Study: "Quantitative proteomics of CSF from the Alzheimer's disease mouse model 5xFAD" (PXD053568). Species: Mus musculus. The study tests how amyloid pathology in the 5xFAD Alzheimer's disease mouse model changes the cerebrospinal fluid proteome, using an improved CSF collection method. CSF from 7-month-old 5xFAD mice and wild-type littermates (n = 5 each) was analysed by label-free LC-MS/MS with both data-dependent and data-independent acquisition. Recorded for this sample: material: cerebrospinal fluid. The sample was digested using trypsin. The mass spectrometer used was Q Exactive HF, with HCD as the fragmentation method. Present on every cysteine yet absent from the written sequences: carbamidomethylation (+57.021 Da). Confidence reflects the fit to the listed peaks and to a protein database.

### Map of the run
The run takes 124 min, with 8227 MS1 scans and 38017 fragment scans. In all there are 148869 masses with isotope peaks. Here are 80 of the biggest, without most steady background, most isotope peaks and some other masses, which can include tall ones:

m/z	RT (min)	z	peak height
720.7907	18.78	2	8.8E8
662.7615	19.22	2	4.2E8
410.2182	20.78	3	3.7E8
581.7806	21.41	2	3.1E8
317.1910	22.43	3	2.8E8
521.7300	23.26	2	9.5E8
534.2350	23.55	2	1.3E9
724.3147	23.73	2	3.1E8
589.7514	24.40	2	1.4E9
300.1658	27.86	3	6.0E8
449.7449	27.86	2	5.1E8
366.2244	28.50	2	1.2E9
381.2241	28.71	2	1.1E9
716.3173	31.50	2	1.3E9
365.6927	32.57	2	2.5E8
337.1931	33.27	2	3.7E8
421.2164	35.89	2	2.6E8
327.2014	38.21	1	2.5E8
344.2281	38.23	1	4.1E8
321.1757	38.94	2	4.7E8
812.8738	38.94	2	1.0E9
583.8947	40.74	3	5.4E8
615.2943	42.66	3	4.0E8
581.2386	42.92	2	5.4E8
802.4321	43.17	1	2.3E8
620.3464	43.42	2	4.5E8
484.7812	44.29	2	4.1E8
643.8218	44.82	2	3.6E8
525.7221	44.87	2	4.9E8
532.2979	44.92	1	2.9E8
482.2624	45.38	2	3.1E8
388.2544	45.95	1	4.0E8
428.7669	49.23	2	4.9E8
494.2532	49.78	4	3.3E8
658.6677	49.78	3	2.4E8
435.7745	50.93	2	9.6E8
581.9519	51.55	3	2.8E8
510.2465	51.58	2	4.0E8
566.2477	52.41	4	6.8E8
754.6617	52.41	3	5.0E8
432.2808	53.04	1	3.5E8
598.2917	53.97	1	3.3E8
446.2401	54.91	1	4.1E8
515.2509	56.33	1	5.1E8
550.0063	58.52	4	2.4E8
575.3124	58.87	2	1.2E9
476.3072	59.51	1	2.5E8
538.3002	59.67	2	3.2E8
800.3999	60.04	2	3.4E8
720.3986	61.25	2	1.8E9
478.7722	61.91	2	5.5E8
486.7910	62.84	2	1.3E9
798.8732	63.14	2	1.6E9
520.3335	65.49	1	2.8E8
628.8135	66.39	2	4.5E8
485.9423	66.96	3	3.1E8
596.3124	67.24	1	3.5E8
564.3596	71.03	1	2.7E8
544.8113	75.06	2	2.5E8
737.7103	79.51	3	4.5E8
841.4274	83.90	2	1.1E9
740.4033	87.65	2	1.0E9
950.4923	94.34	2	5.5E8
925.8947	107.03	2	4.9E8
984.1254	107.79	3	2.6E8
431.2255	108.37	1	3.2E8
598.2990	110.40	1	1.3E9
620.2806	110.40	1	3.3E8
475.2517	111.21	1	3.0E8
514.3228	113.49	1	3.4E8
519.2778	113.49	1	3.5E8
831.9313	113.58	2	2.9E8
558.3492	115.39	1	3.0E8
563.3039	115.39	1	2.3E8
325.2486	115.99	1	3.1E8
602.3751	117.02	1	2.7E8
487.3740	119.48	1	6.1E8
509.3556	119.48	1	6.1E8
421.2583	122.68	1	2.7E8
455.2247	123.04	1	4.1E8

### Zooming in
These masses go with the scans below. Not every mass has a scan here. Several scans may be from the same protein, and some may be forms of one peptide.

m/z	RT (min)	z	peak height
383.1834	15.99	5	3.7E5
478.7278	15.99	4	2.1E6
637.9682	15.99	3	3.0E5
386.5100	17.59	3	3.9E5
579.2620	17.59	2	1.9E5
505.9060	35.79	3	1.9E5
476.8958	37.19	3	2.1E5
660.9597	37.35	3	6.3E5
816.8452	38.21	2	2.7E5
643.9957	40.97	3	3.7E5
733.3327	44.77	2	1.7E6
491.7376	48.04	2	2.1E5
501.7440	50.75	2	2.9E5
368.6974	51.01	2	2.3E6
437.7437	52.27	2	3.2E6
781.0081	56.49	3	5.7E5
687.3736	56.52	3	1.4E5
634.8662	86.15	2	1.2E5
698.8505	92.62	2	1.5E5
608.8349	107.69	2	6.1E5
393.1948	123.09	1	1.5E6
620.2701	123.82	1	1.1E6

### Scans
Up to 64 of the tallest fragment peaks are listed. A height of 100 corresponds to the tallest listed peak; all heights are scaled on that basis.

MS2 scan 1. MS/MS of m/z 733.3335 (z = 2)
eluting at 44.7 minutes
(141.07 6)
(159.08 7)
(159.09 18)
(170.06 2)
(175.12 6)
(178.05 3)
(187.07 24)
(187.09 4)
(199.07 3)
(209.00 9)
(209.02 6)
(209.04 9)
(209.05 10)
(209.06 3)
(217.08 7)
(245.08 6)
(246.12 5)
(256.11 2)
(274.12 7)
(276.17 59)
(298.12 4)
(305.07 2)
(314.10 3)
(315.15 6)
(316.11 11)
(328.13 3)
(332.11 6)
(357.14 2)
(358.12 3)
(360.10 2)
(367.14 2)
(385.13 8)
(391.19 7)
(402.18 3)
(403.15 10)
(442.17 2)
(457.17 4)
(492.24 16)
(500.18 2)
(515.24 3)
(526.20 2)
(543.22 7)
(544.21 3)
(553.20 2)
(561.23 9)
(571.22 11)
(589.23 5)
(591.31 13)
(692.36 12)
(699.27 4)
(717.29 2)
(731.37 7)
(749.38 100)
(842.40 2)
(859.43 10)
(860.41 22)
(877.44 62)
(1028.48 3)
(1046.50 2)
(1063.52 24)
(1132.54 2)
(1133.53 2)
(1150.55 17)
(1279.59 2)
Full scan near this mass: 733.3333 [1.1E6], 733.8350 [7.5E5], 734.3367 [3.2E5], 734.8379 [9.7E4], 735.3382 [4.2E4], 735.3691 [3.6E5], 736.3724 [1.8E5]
Ion assignments: y1 175.12, y2 276.17, y3 391.19, y4 492.24, y5 591.31, y6 692.36, y7 749.38, y8 877.44, y9 1063.52, y10 1150.55, y11 1279.59, b2 187.07, b3 316.11, b4 403.15, b5 589.23, b6 717.29, y7-H2O 731.37, y8-H2O 859.43, y8-NH3 860.41, y10-H2O 1132.54, y10-NH3 1133.53, b4-H2O 385.13, b5-H2O 571.22, b6-H2O 699.27, a2 159.08, a5 561.23, internal ES-H2O 199.07, internal ES 217.08, internal DE 245.08, internal SW-CO 246.12, internal SW-H2O 256.11, internal SW 274.12, internal DES-H2O 314.10, internal WQ 315.15, internal DES 332.11, internal SWQ 402.18, imm W 159.09
Leading candidate: ADESWQGTVTDTR [0.99]

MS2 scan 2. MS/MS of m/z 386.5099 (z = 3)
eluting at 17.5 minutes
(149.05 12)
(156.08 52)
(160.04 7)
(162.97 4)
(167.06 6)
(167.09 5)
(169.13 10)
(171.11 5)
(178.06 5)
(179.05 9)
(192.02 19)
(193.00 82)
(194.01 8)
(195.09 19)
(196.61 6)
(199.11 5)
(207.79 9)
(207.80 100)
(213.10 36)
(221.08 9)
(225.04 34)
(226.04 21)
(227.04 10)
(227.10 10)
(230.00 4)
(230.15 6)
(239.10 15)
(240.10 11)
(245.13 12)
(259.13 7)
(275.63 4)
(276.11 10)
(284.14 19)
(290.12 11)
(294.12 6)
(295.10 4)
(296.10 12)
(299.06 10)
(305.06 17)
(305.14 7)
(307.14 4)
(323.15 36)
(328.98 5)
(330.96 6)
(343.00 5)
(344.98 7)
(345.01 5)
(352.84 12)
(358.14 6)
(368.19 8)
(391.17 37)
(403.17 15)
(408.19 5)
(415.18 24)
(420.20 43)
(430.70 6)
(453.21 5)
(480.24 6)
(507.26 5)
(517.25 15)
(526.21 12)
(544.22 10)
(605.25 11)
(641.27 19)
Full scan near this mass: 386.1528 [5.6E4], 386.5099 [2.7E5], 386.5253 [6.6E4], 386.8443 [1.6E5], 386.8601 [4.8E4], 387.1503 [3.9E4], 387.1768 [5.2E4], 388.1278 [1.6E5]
Ion assignments: y1 156.08, y2 213.10, y3 284.14, y4 415.18, y5 544.22, y6 641.27, b2 195.09, b3 323.15, b4 420.20, b5 517.25, b5²⁺ 259.13, y5-H2O 526.21, b3-H2O 305.14, b4-NH3 403.17, a2 167.09, internal PEM 358.14
Leading candidate: GHQPPPEMAGH [0.99]

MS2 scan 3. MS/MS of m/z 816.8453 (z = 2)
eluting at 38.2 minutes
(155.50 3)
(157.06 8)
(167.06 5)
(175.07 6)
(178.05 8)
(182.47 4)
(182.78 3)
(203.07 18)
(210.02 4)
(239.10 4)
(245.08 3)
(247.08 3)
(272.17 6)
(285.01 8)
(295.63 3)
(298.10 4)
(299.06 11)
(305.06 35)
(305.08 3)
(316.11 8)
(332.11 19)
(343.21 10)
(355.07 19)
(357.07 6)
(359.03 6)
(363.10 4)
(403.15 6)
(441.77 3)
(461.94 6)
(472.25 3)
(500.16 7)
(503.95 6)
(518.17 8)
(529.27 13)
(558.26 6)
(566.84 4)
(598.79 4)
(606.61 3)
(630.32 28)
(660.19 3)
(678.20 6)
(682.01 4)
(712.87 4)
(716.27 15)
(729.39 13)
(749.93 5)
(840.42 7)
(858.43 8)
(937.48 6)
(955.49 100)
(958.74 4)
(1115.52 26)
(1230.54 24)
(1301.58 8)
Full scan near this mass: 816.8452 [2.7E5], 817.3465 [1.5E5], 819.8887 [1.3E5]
Ion assignments: y2 272.17, y3 343.21, y4 472.25, y5 529.27, y6 630.32, y7 729.39, y8 858.43, y9 955.49, y10 1115.52, y10²⁺ 558.26, y11 1230.54, y12 1301.58, b2 203.07, b3 332.11, b4 403.15, b5 518.17, b6 678.20, y8-H2O 840.42, y9-H2O 937.48, b5-H2O 500.16, b6-H2O 660.19, a2 175.07, internal DE 245.08, internal DEA-H2O 298.10, internal DEA 316.11
Leading candidate: SDEADCPEVTGEARP [0.99]

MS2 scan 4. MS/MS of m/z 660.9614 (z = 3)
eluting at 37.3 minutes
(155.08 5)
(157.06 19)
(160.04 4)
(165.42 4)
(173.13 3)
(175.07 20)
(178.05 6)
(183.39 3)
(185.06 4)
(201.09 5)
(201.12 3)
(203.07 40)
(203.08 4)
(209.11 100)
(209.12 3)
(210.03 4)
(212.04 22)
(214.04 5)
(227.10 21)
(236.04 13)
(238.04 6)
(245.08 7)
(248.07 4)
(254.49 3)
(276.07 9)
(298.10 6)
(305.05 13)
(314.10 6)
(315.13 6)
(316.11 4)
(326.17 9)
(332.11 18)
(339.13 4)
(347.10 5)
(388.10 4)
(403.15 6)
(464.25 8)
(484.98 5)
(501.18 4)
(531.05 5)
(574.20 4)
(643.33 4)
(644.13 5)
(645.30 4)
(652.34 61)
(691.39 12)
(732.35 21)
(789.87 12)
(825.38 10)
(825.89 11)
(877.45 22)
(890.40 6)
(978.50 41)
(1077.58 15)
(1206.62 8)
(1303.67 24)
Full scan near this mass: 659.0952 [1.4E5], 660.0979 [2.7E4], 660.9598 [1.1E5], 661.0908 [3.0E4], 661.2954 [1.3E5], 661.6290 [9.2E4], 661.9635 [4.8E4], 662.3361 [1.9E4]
Against scan 3, the neutral mass is about 348.19 Da heavier. Shared peaks include scan 3's b2, b3 and b4. Shifted by that mass: scan 3's y3 to 691.39 (y6 here), y5 to 877.45 (y8 here), y6 to 978.50 (y9 here), y7 to 1077.58 (y10 here), y8 to 1206.62 (y11 here).
Ion assignments: y4 464.25, y6 691.39, y8 877.45, y9 978.50, y10 1077.58, y11 1206.62, y12 1303.67, y12²⁺ 652.34, y13²⁺ 732.35, y14²⁺ 789.87, y15²⁺ 825.38, b2 203.07, b3 332.11, b4 403.15, y12-H2O²⁺ 643.33, b2-H2O 185.06, b3-H2O 314.10, a2 175.07, internal VT-CO 173.13, internal EA 201.09, internal VT 201.12, internal PE 227.10, internal DE 245.08, internal DC-CO 248.07, internal DC 276.07, internal DEA-H2O 298.10, internal DEA 316.11, internal PEV 326.17, internal ADC 347.10, y15²⁺ M+1 825.89
Leading candidate: SDEADCPEVTGEARPYGK [0.99]

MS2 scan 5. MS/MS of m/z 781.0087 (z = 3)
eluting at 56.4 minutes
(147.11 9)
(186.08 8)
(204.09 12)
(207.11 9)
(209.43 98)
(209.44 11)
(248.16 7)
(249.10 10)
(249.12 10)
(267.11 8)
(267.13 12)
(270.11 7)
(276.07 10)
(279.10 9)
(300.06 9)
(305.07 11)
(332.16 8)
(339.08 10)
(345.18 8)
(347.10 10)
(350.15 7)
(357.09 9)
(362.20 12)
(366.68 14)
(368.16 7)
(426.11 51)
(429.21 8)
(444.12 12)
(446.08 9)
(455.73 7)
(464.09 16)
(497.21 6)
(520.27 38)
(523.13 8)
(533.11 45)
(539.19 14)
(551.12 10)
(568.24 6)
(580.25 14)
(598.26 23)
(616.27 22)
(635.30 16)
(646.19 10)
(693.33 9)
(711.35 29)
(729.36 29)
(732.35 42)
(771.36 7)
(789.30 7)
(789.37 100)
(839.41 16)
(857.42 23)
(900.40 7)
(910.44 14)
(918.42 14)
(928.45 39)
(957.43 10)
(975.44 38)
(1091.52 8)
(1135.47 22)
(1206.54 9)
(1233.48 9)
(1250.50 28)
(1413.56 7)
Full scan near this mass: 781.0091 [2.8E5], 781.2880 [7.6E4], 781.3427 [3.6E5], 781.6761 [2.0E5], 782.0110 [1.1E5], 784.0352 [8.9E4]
Ion assignments: y1 147.11, y2 248.16, y3 362.20, y5 520.27, y6 635.30, y7 732.35, y7²⁺ 366.68, y8 789.37, y9 918.42, y10 975.44, y11 1135.47, y11²⁺ 568.24, y12 1250.50, y13 1413.56, b2 267.11, b3 368.16, b5 616.27, b6 729.36, b7 857.42, b7²⁺ 429.21, b8 928.45, b9 1091.52, b10 1206.54, y3-NH3 345.18, y8-H2O 771.36, y9-H2O 900.40, y10-H2O 957.43, b2-H2O 249.10, b3-H2O 350.15, b4-H2O 497.21, b5-H2O 598.26, b6-H2O 711.35, b7-H2O 839.41, b8-H2O 910.44, b8-H2O²⁺ 455.73, internal TF 249.12, internal GPD 270.11, internal DC 276.07, internal YD 279.10, internal CGE 347.10
Leading candidate: EHTFTIQAYDCGEGPDGTNTK [0.99]

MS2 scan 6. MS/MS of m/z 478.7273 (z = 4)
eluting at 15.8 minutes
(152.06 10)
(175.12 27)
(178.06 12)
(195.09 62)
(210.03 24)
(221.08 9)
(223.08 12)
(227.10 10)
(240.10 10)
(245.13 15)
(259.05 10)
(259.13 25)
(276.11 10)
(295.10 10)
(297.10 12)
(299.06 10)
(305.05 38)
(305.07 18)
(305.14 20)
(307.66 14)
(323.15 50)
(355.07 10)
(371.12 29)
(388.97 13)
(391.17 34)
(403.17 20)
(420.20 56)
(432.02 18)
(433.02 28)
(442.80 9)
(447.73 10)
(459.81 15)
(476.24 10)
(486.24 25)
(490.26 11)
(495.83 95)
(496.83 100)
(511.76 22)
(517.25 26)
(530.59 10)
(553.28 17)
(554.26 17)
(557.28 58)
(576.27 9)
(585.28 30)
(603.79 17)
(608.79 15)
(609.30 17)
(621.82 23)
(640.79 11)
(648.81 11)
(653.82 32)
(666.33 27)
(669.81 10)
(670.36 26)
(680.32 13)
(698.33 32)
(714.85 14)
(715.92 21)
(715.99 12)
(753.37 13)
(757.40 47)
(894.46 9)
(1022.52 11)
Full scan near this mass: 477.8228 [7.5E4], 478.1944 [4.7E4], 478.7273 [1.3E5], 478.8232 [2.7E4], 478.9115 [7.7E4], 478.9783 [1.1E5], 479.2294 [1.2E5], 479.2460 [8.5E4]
Against scan 2, this peptide measures about 754.37 Da heavier. The peaks in common include that scan's b2, b3, b4, b5 and b5²⁺.
Ion assignments: y1 175.12, y4 486.24, y5 557.28, y6 670.36, y7 757.40, y8 894.46, y8²⁺ 447.73, y9²⁺ 476.24, y10 1022.52, y10²⁺ 511.76, y11²⁺ 585.28, y13²⁺ 698.33, y15³⁺ 530.59, b2 195.09, b3 323.15, b4 420.20, b5 517.25, b5²⁺ 259.13, b6²⁺ 307.66, y11-CH4SO²⁺ 553.28, y11-H2O²⁺ 576.27, y12-H2O²⁺ 640.79, y13-CH4SO²⁺ 666.33, b3-H2O 305.14, b4-NH3 403.17, internal PE 227.10
Leading candidate: GHQPPPEM(ox)AGHSLASSHR [0.99]

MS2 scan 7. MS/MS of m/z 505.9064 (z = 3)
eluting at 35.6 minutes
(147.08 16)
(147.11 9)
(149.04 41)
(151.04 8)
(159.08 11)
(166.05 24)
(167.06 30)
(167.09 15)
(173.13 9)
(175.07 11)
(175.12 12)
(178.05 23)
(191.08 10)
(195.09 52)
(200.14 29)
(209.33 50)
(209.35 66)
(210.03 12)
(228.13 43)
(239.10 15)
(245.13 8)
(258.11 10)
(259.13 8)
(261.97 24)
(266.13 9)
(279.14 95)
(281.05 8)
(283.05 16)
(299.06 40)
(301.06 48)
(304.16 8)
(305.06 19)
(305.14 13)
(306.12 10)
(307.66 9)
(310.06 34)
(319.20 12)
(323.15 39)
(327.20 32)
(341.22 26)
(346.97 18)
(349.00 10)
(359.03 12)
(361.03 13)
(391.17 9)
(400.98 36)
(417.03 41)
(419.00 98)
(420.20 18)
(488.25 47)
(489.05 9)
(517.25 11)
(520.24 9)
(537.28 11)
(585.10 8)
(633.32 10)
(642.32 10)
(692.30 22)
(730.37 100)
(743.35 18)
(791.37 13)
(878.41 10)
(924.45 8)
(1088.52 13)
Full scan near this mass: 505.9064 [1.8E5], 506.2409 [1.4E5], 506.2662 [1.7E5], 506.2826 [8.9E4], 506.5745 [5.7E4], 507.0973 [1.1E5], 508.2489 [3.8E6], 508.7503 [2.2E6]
Compared with scan 2, the neutral mass is about 358.19 Da heavier. Shared peaks include scan 2's b2, b3, b4, b5 and b5²⁺. Shifted by that mass: that scan's y3 to 642.32 (y7 here).
Ion assignments: y7 642.32, b2 195.09, b3 323.15, b4 420.20, b5 517.25, b5²⁺ 259.13, b6²⁺ 307.66, b7 743.35, y2-H2O 159.08, b3-H2O 305.14, b3-NH3 306.12, a2 167.09
Leading candidate: GHQPPPEMAGHSLAS [0.90]

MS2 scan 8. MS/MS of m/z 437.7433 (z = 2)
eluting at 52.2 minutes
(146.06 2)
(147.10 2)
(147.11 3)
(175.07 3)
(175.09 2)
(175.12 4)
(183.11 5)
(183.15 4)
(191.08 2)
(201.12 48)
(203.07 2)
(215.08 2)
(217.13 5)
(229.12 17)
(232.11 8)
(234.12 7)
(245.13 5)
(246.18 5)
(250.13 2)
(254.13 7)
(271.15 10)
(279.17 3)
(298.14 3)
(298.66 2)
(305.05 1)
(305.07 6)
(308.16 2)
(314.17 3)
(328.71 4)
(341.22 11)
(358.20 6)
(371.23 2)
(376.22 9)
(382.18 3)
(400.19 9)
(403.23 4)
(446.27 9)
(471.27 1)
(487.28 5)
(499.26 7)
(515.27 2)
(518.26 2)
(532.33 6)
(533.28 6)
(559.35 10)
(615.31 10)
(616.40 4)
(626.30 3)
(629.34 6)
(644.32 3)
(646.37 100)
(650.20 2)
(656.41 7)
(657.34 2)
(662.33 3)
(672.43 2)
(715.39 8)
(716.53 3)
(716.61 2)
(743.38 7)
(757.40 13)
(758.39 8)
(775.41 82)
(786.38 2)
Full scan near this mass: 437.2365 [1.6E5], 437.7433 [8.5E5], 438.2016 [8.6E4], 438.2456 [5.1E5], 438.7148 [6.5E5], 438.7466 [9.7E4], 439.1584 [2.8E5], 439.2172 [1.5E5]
Ion assignments: y2 279.17, y3 376.22, y4 532.33, y5 646.37, y6 775.41, b2 229.12, b4 499.26, b4²⁺ 250.13, b5²⁺ 298.66, b6 743.38, y5-NH3 629.34, y6-H2O 757.40, y6-NH3 758.39, a2 201.12, a4 471.27, a6 715.39, internal PF-CO 217.13, internal PF 245.13, internal NR 271.15, internal ENR-H2O 382.18, internal ENR 400.19, internal NRPF 515.27
Leading candidate: VENRPFL [0.99]

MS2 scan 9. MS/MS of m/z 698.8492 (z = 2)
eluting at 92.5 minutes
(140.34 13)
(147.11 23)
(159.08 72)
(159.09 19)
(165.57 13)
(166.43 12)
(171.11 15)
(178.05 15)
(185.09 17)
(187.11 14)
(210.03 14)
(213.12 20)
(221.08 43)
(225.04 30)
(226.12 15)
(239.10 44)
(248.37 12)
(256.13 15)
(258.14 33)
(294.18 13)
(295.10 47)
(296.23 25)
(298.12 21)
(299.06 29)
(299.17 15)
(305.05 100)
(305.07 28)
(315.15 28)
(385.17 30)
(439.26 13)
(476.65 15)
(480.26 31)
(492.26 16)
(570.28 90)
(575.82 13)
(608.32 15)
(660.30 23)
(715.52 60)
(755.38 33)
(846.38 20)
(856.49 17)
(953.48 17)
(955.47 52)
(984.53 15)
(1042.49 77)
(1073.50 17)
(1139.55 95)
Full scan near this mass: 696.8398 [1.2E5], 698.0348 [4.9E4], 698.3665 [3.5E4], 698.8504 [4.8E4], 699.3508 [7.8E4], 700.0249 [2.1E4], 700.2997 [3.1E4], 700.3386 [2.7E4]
Ion assignments: y1 147.11, y2 294.18, y3 480.26, y4 608.32, y5 755.38, y7 955.47, y8 1042.49, y9 1139.55, y9²⁺ 570.28, b2 159.08, b3 258.14, internal PSA 256.13, internal PSAE 385.17, internal PSAEFQ 660.30, imm W 159.09
Leading candidate: SAVPSAEFQWFK [0.99]

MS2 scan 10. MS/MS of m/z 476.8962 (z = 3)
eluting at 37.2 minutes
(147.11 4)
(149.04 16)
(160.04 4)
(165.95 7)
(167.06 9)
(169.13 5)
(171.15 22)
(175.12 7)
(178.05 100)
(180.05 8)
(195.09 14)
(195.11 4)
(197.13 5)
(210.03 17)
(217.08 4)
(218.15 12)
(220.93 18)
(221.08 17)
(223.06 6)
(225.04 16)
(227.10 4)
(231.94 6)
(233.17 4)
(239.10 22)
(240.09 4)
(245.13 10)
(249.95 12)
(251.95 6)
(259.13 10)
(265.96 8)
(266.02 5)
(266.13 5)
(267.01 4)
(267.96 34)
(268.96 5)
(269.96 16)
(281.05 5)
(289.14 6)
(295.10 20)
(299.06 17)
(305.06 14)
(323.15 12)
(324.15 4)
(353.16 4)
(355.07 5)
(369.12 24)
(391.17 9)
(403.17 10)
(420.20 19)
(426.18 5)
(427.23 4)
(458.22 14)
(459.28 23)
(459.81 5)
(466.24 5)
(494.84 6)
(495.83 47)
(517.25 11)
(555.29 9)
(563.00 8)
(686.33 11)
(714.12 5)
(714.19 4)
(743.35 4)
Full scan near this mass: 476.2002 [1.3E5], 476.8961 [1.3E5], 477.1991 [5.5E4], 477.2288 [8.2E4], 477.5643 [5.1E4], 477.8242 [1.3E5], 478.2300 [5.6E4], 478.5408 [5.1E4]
Relative to scan 7, the neutral mass is about 87.03 Da lighter. Shared peaks include scan 7's b2, b3, b4, b5, b5²⁺ and b7. Shifted by that mass: scan 7's y7 to 555.29 (y6 here).
Ion assignments: y4 427.23, y6 555.29, y7 686.33, b2 195.09, b3 323.15, b4 420.20, b5 517.25, b5²⁺ 259.13, b7 743.35, y5-H2O 466.24, b4-NH3 403.17
Leading candidate: GHQPPPEMAGHSLA [0.90]

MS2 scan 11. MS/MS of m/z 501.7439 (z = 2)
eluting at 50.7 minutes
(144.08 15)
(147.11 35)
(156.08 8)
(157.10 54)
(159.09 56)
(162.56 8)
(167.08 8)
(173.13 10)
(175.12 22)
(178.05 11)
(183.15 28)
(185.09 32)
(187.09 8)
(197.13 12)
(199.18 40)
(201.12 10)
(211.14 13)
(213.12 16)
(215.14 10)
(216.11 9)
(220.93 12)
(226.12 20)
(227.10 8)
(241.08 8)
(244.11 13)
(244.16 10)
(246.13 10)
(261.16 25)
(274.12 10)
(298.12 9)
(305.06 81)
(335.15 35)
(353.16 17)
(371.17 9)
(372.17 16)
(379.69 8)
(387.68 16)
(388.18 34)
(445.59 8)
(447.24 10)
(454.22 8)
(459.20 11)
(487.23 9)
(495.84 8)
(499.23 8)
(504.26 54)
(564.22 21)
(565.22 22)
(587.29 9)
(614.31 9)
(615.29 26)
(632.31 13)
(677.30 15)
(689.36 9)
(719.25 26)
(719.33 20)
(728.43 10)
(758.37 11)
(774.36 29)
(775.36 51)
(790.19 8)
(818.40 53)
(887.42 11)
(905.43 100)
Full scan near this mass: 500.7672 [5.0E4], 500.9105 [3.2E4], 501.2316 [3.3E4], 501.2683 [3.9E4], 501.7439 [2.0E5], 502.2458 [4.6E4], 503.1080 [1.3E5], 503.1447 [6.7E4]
Ion assignments: y1 147.11, y2 261.16, y3 447.24, y4 504.26, y5 632.31, y6 818.40, y7 905.43, b2 185.09, b3 371.17, b4 499.23, y4-NH3 487.23, y5-NH3 615.29, y7-H2O 887.42, b2-H2O 167.08, b3-H2O 353.16, a2 157.10, internal WQG 372.17, internal SWQG 459.20, imm W 159.09
Leading candidate: PSWQGWNK [0.99]

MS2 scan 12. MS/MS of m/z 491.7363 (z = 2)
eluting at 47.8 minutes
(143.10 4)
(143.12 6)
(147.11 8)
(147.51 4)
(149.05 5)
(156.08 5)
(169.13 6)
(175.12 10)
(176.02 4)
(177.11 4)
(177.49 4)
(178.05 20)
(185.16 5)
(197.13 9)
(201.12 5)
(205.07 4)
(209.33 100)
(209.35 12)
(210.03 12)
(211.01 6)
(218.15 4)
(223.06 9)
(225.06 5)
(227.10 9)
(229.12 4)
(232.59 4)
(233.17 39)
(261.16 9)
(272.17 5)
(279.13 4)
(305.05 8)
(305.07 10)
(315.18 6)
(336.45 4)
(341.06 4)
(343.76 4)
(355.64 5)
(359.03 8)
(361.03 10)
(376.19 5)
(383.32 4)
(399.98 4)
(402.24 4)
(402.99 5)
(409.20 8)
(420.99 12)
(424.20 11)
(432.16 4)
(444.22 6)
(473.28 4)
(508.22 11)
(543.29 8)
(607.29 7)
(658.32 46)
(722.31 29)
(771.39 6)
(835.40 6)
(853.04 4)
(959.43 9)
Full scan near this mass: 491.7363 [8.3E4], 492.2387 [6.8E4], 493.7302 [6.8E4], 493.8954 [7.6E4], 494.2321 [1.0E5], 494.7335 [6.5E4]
Ion assignments: y1 147.11, y5 607.29, y6 722.31, y7 835.40, b2 261.16, b3 376.19, y7-H2O²⁺ 409.20, a2 233.17
Leading candidate: FIDEHATK with a sodium ion in place of a proton (+21.982 Da) (unlocalised) [0.90]

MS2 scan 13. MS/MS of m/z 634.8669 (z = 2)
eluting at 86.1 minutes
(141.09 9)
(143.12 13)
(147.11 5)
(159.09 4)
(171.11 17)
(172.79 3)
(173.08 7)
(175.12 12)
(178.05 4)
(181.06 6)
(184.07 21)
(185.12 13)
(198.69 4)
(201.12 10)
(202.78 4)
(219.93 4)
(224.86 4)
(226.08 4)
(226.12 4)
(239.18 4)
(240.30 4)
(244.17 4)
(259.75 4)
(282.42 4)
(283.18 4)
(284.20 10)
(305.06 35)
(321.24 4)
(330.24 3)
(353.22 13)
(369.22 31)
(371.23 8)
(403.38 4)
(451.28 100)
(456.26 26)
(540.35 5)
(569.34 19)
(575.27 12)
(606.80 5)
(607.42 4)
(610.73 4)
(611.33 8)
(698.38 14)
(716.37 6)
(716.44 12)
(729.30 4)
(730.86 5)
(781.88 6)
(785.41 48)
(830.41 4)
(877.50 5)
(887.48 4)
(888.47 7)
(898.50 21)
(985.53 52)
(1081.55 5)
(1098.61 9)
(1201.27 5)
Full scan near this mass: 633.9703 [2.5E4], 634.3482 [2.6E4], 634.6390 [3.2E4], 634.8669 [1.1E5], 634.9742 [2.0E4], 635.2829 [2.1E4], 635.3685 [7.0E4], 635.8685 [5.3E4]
Ion assignments: y1 175.12, y3 369.22, y4 456.26, y5 569.34, y6 698.38, y7 785.41, y8 898.50, y9 985.53, y10 1098.61, b2 171.11, b3 284.20, b4 371.23, b4-H2O 353.22, a2 143.12, internal IS 201.12
Leading candidate: GIISLSEISPPR [0.99]

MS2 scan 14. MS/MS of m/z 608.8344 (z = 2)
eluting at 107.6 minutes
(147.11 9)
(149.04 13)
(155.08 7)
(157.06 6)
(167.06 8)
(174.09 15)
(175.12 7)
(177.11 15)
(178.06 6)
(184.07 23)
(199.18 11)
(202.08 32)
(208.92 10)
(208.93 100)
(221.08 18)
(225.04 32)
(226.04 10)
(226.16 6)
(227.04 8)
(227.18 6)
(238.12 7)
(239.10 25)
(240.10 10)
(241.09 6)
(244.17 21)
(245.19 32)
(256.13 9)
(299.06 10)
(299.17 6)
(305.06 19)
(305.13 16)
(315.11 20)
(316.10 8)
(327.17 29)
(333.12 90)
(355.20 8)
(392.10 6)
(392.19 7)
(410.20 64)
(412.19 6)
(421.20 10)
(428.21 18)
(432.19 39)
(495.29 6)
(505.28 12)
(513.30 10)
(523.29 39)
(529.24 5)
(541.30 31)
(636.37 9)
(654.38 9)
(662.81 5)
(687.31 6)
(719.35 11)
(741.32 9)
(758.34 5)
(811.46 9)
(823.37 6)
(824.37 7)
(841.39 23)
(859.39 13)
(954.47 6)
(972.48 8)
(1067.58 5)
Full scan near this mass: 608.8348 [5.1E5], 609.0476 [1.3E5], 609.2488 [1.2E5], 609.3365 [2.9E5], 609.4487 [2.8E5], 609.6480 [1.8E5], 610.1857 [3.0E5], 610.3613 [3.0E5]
Ion assignments: y2 245.19, b2 202.08, b3 333.12, b4 432.19, b5 529.24, b7 687.31, b8 758.34, b9 859.39, b10 972.48, y2-H2O 227.18, b2-H2O 184.07, b3-H2O 315.11, b3-NH3 316.10, b8-NH3 741.32, b9-H2O 841.39, b10-H2O 954.47, a2 174.09, a3 305.13, internal PSA-H2O 238.12, internal PSA 256.13, internal PSAA 327.17, internal VPSA 355.20, internal PSAAT 428.21, internal PSAATL 541.30
Leading candidate: NSMVPSAATLII [0.99]

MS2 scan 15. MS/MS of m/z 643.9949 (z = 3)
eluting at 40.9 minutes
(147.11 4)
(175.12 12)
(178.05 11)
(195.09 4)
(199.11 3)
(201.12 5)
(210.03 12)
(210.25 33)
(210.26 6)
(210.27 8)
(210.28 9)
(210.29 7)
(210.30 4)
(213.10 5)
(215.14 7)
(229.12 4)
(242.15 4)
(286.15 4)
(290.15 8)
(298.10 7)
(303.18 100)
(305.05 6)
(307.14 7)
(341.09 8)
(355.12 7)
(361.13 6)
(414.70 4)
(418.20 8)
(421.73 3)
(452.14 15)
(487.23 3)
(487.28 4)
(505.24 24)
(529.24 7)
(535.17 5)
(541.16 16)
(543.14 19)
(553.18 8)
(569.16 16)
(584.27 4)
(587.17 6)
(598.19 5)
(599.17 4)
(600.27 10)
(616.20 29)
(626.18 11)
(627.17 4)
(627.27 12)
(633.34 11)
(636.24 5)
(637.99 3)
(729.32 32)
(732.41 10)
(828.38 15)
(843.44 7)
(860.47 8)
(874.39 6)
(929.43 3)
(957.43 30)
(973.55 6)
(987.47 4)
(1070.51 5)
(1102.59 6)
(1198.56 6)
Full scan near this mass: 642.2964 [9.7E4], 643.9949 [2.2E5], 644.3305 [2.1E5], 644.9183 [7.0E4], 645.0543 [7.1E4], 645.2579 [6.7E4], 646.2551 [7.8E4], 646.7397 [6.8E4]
Ion assignments: y1 147.11, y2 307.14, y4 505.24, y5 633.34, y6 732.41, y7 860.47, y8 973.55, y8²⁺ 487.28, y9 1102.59, b5 529.24, b6 600.27, b7 729.32, b8 828.38, b8²⁺ 414.70, b9 957.43, b10 1070.51, b11 1198.56, y4-H2O 487.23, y7-NH3 843.44, y7-H2O²⁺ 421.73, a9 929.43, precursor-H2O³⁺ 637.99
Leading candidate: RAADDAEVEIQVKPTCK [0.99]

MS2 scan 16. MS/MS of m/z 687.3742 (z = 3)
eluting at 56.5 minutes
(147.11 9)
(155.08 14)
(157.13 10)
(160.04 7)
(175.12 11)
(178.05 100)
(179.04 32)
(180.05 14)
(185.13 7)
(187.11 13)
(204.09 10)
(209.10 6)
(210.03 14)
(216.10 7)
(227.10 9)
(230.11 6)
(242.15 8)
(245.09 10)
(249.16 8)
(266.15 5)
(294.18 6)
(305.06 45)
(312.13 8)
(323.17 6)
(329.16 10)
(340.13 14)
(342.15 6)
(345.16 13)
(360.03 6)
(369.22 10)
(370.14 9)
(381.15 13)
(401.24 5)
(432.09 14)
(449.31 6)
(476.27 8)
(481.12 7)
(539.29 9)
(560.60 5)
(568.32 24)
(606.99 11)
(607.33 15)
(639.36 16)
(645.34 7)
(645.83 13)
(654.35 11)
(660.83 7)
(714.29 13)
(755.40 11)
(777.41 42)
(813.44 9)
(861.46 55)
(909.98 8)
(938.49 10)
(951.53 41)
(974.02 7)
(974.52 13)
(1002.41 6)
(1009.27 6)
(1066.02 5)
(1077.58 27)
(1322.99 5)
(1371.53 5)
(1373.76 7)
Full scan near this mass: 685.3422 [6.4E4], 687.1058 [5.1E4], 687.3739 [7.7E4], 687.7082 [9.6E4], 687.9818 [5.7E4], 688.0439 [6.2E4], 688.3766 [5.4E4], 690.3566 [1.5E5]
Ion assignments: y1 175.12, y5 568.32, y6 639.36, y10 1077.58, y10²⁺ 539.29, y14²⁺ 777.41, y16²⁺ 861.46, y17²⁺ 909.98, y17³⁺ 606.99, y18²⁺ 938.49, y19²⁺ 974.02, b2 185.13, b3 242.15, a2 157.13, internal PPA 266.15, internal AGPP 323.17, internal PAPLEH 645.34, y17³⁺ M+1 607.33, y19²⁺ M+1 974.52
Leading candidate: IAGPPAPLEHPNQVAPAPQR [0.90]

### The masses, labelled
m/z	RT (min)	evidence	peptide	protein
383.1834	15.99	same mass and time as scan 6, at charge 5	GHQPPPEM(ox)AGHSLASSHR	Clstn3
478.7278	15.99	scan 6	GHQPPPEM(ox)AGHSLASSHR	Clstn3
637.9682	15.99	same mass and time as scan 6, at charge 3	GHQPPPEM(ox)AGHSLASSHR	Clstn3
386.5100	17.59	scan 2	GHQPPPEMAGH	Clstn3
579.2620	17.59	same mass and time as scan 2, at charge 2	GHQPPPEMAGH	Clstn3
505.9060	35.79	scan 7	GHQPPPEMAGHSLAS	Clstn3
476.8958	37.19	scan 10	GHQPPPEMAGHSLA	Clstn3
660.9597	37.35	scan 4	SDEADCPEVTGEARPYGK	Integral membrane protein DGCR2/IDD (E9Q548)
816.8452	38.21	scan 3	SDEADCPEVTGEARP	Integral membrane protein DGCR2/IDD (E9Q548)
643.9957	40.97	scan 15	RAADDAEVEIQVKPTCK	Clstn3
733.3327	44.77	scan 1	ADESWQGTVTDTR	Clstn3
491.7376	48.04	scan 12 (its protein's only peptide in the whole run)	FIDEHATK and a sodium ion in place of a proton (+21.982 Da), position not fixed by the fragments	Pdia4 (rests on one peptide)
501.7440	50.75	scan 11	PSWQGWNK	Clstn3
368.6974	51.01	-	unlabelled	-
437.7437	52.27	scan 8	VENRPFL	Ntm
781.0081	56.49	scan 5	EHTFTIQAYDCGEGPDGTNTK	Clstn3
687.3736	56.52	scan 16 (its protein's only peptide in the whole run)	IAGPPAPLEHPNQVAPAPQR	Gfy (rests on one peptide)
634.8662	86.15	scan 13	GIISLSEISPPR	Slitrk5
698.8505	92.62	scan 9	SAVPSAEFQWFK	Ntm
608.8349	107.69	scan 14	NSMVPSAATLII	Clstn3
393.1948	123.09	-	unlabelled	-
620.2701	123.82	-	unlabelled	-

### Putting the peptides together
- Scans 1, 2, 5, 6, 7, 10, 11, 14 and 15: 9 peptides of Calsyntenin-3 (Clstn3, Q99JH7). These scans cover residues 104-124, 227-251, 684-696 and 823-852 of its 956 residues.
- Scans 3 and 4: 2 peptides of Integral membrane protein DGCR2/IDD (Gm20518, E9Q548). These scans cover residues 61-78 of its 580 residues.
- Scans 8 and 9: 2 peptides of Neurotrimin (Ntm, Q99PJ0). These scans cover residues 246-257 and 271-277 of its 344 residues.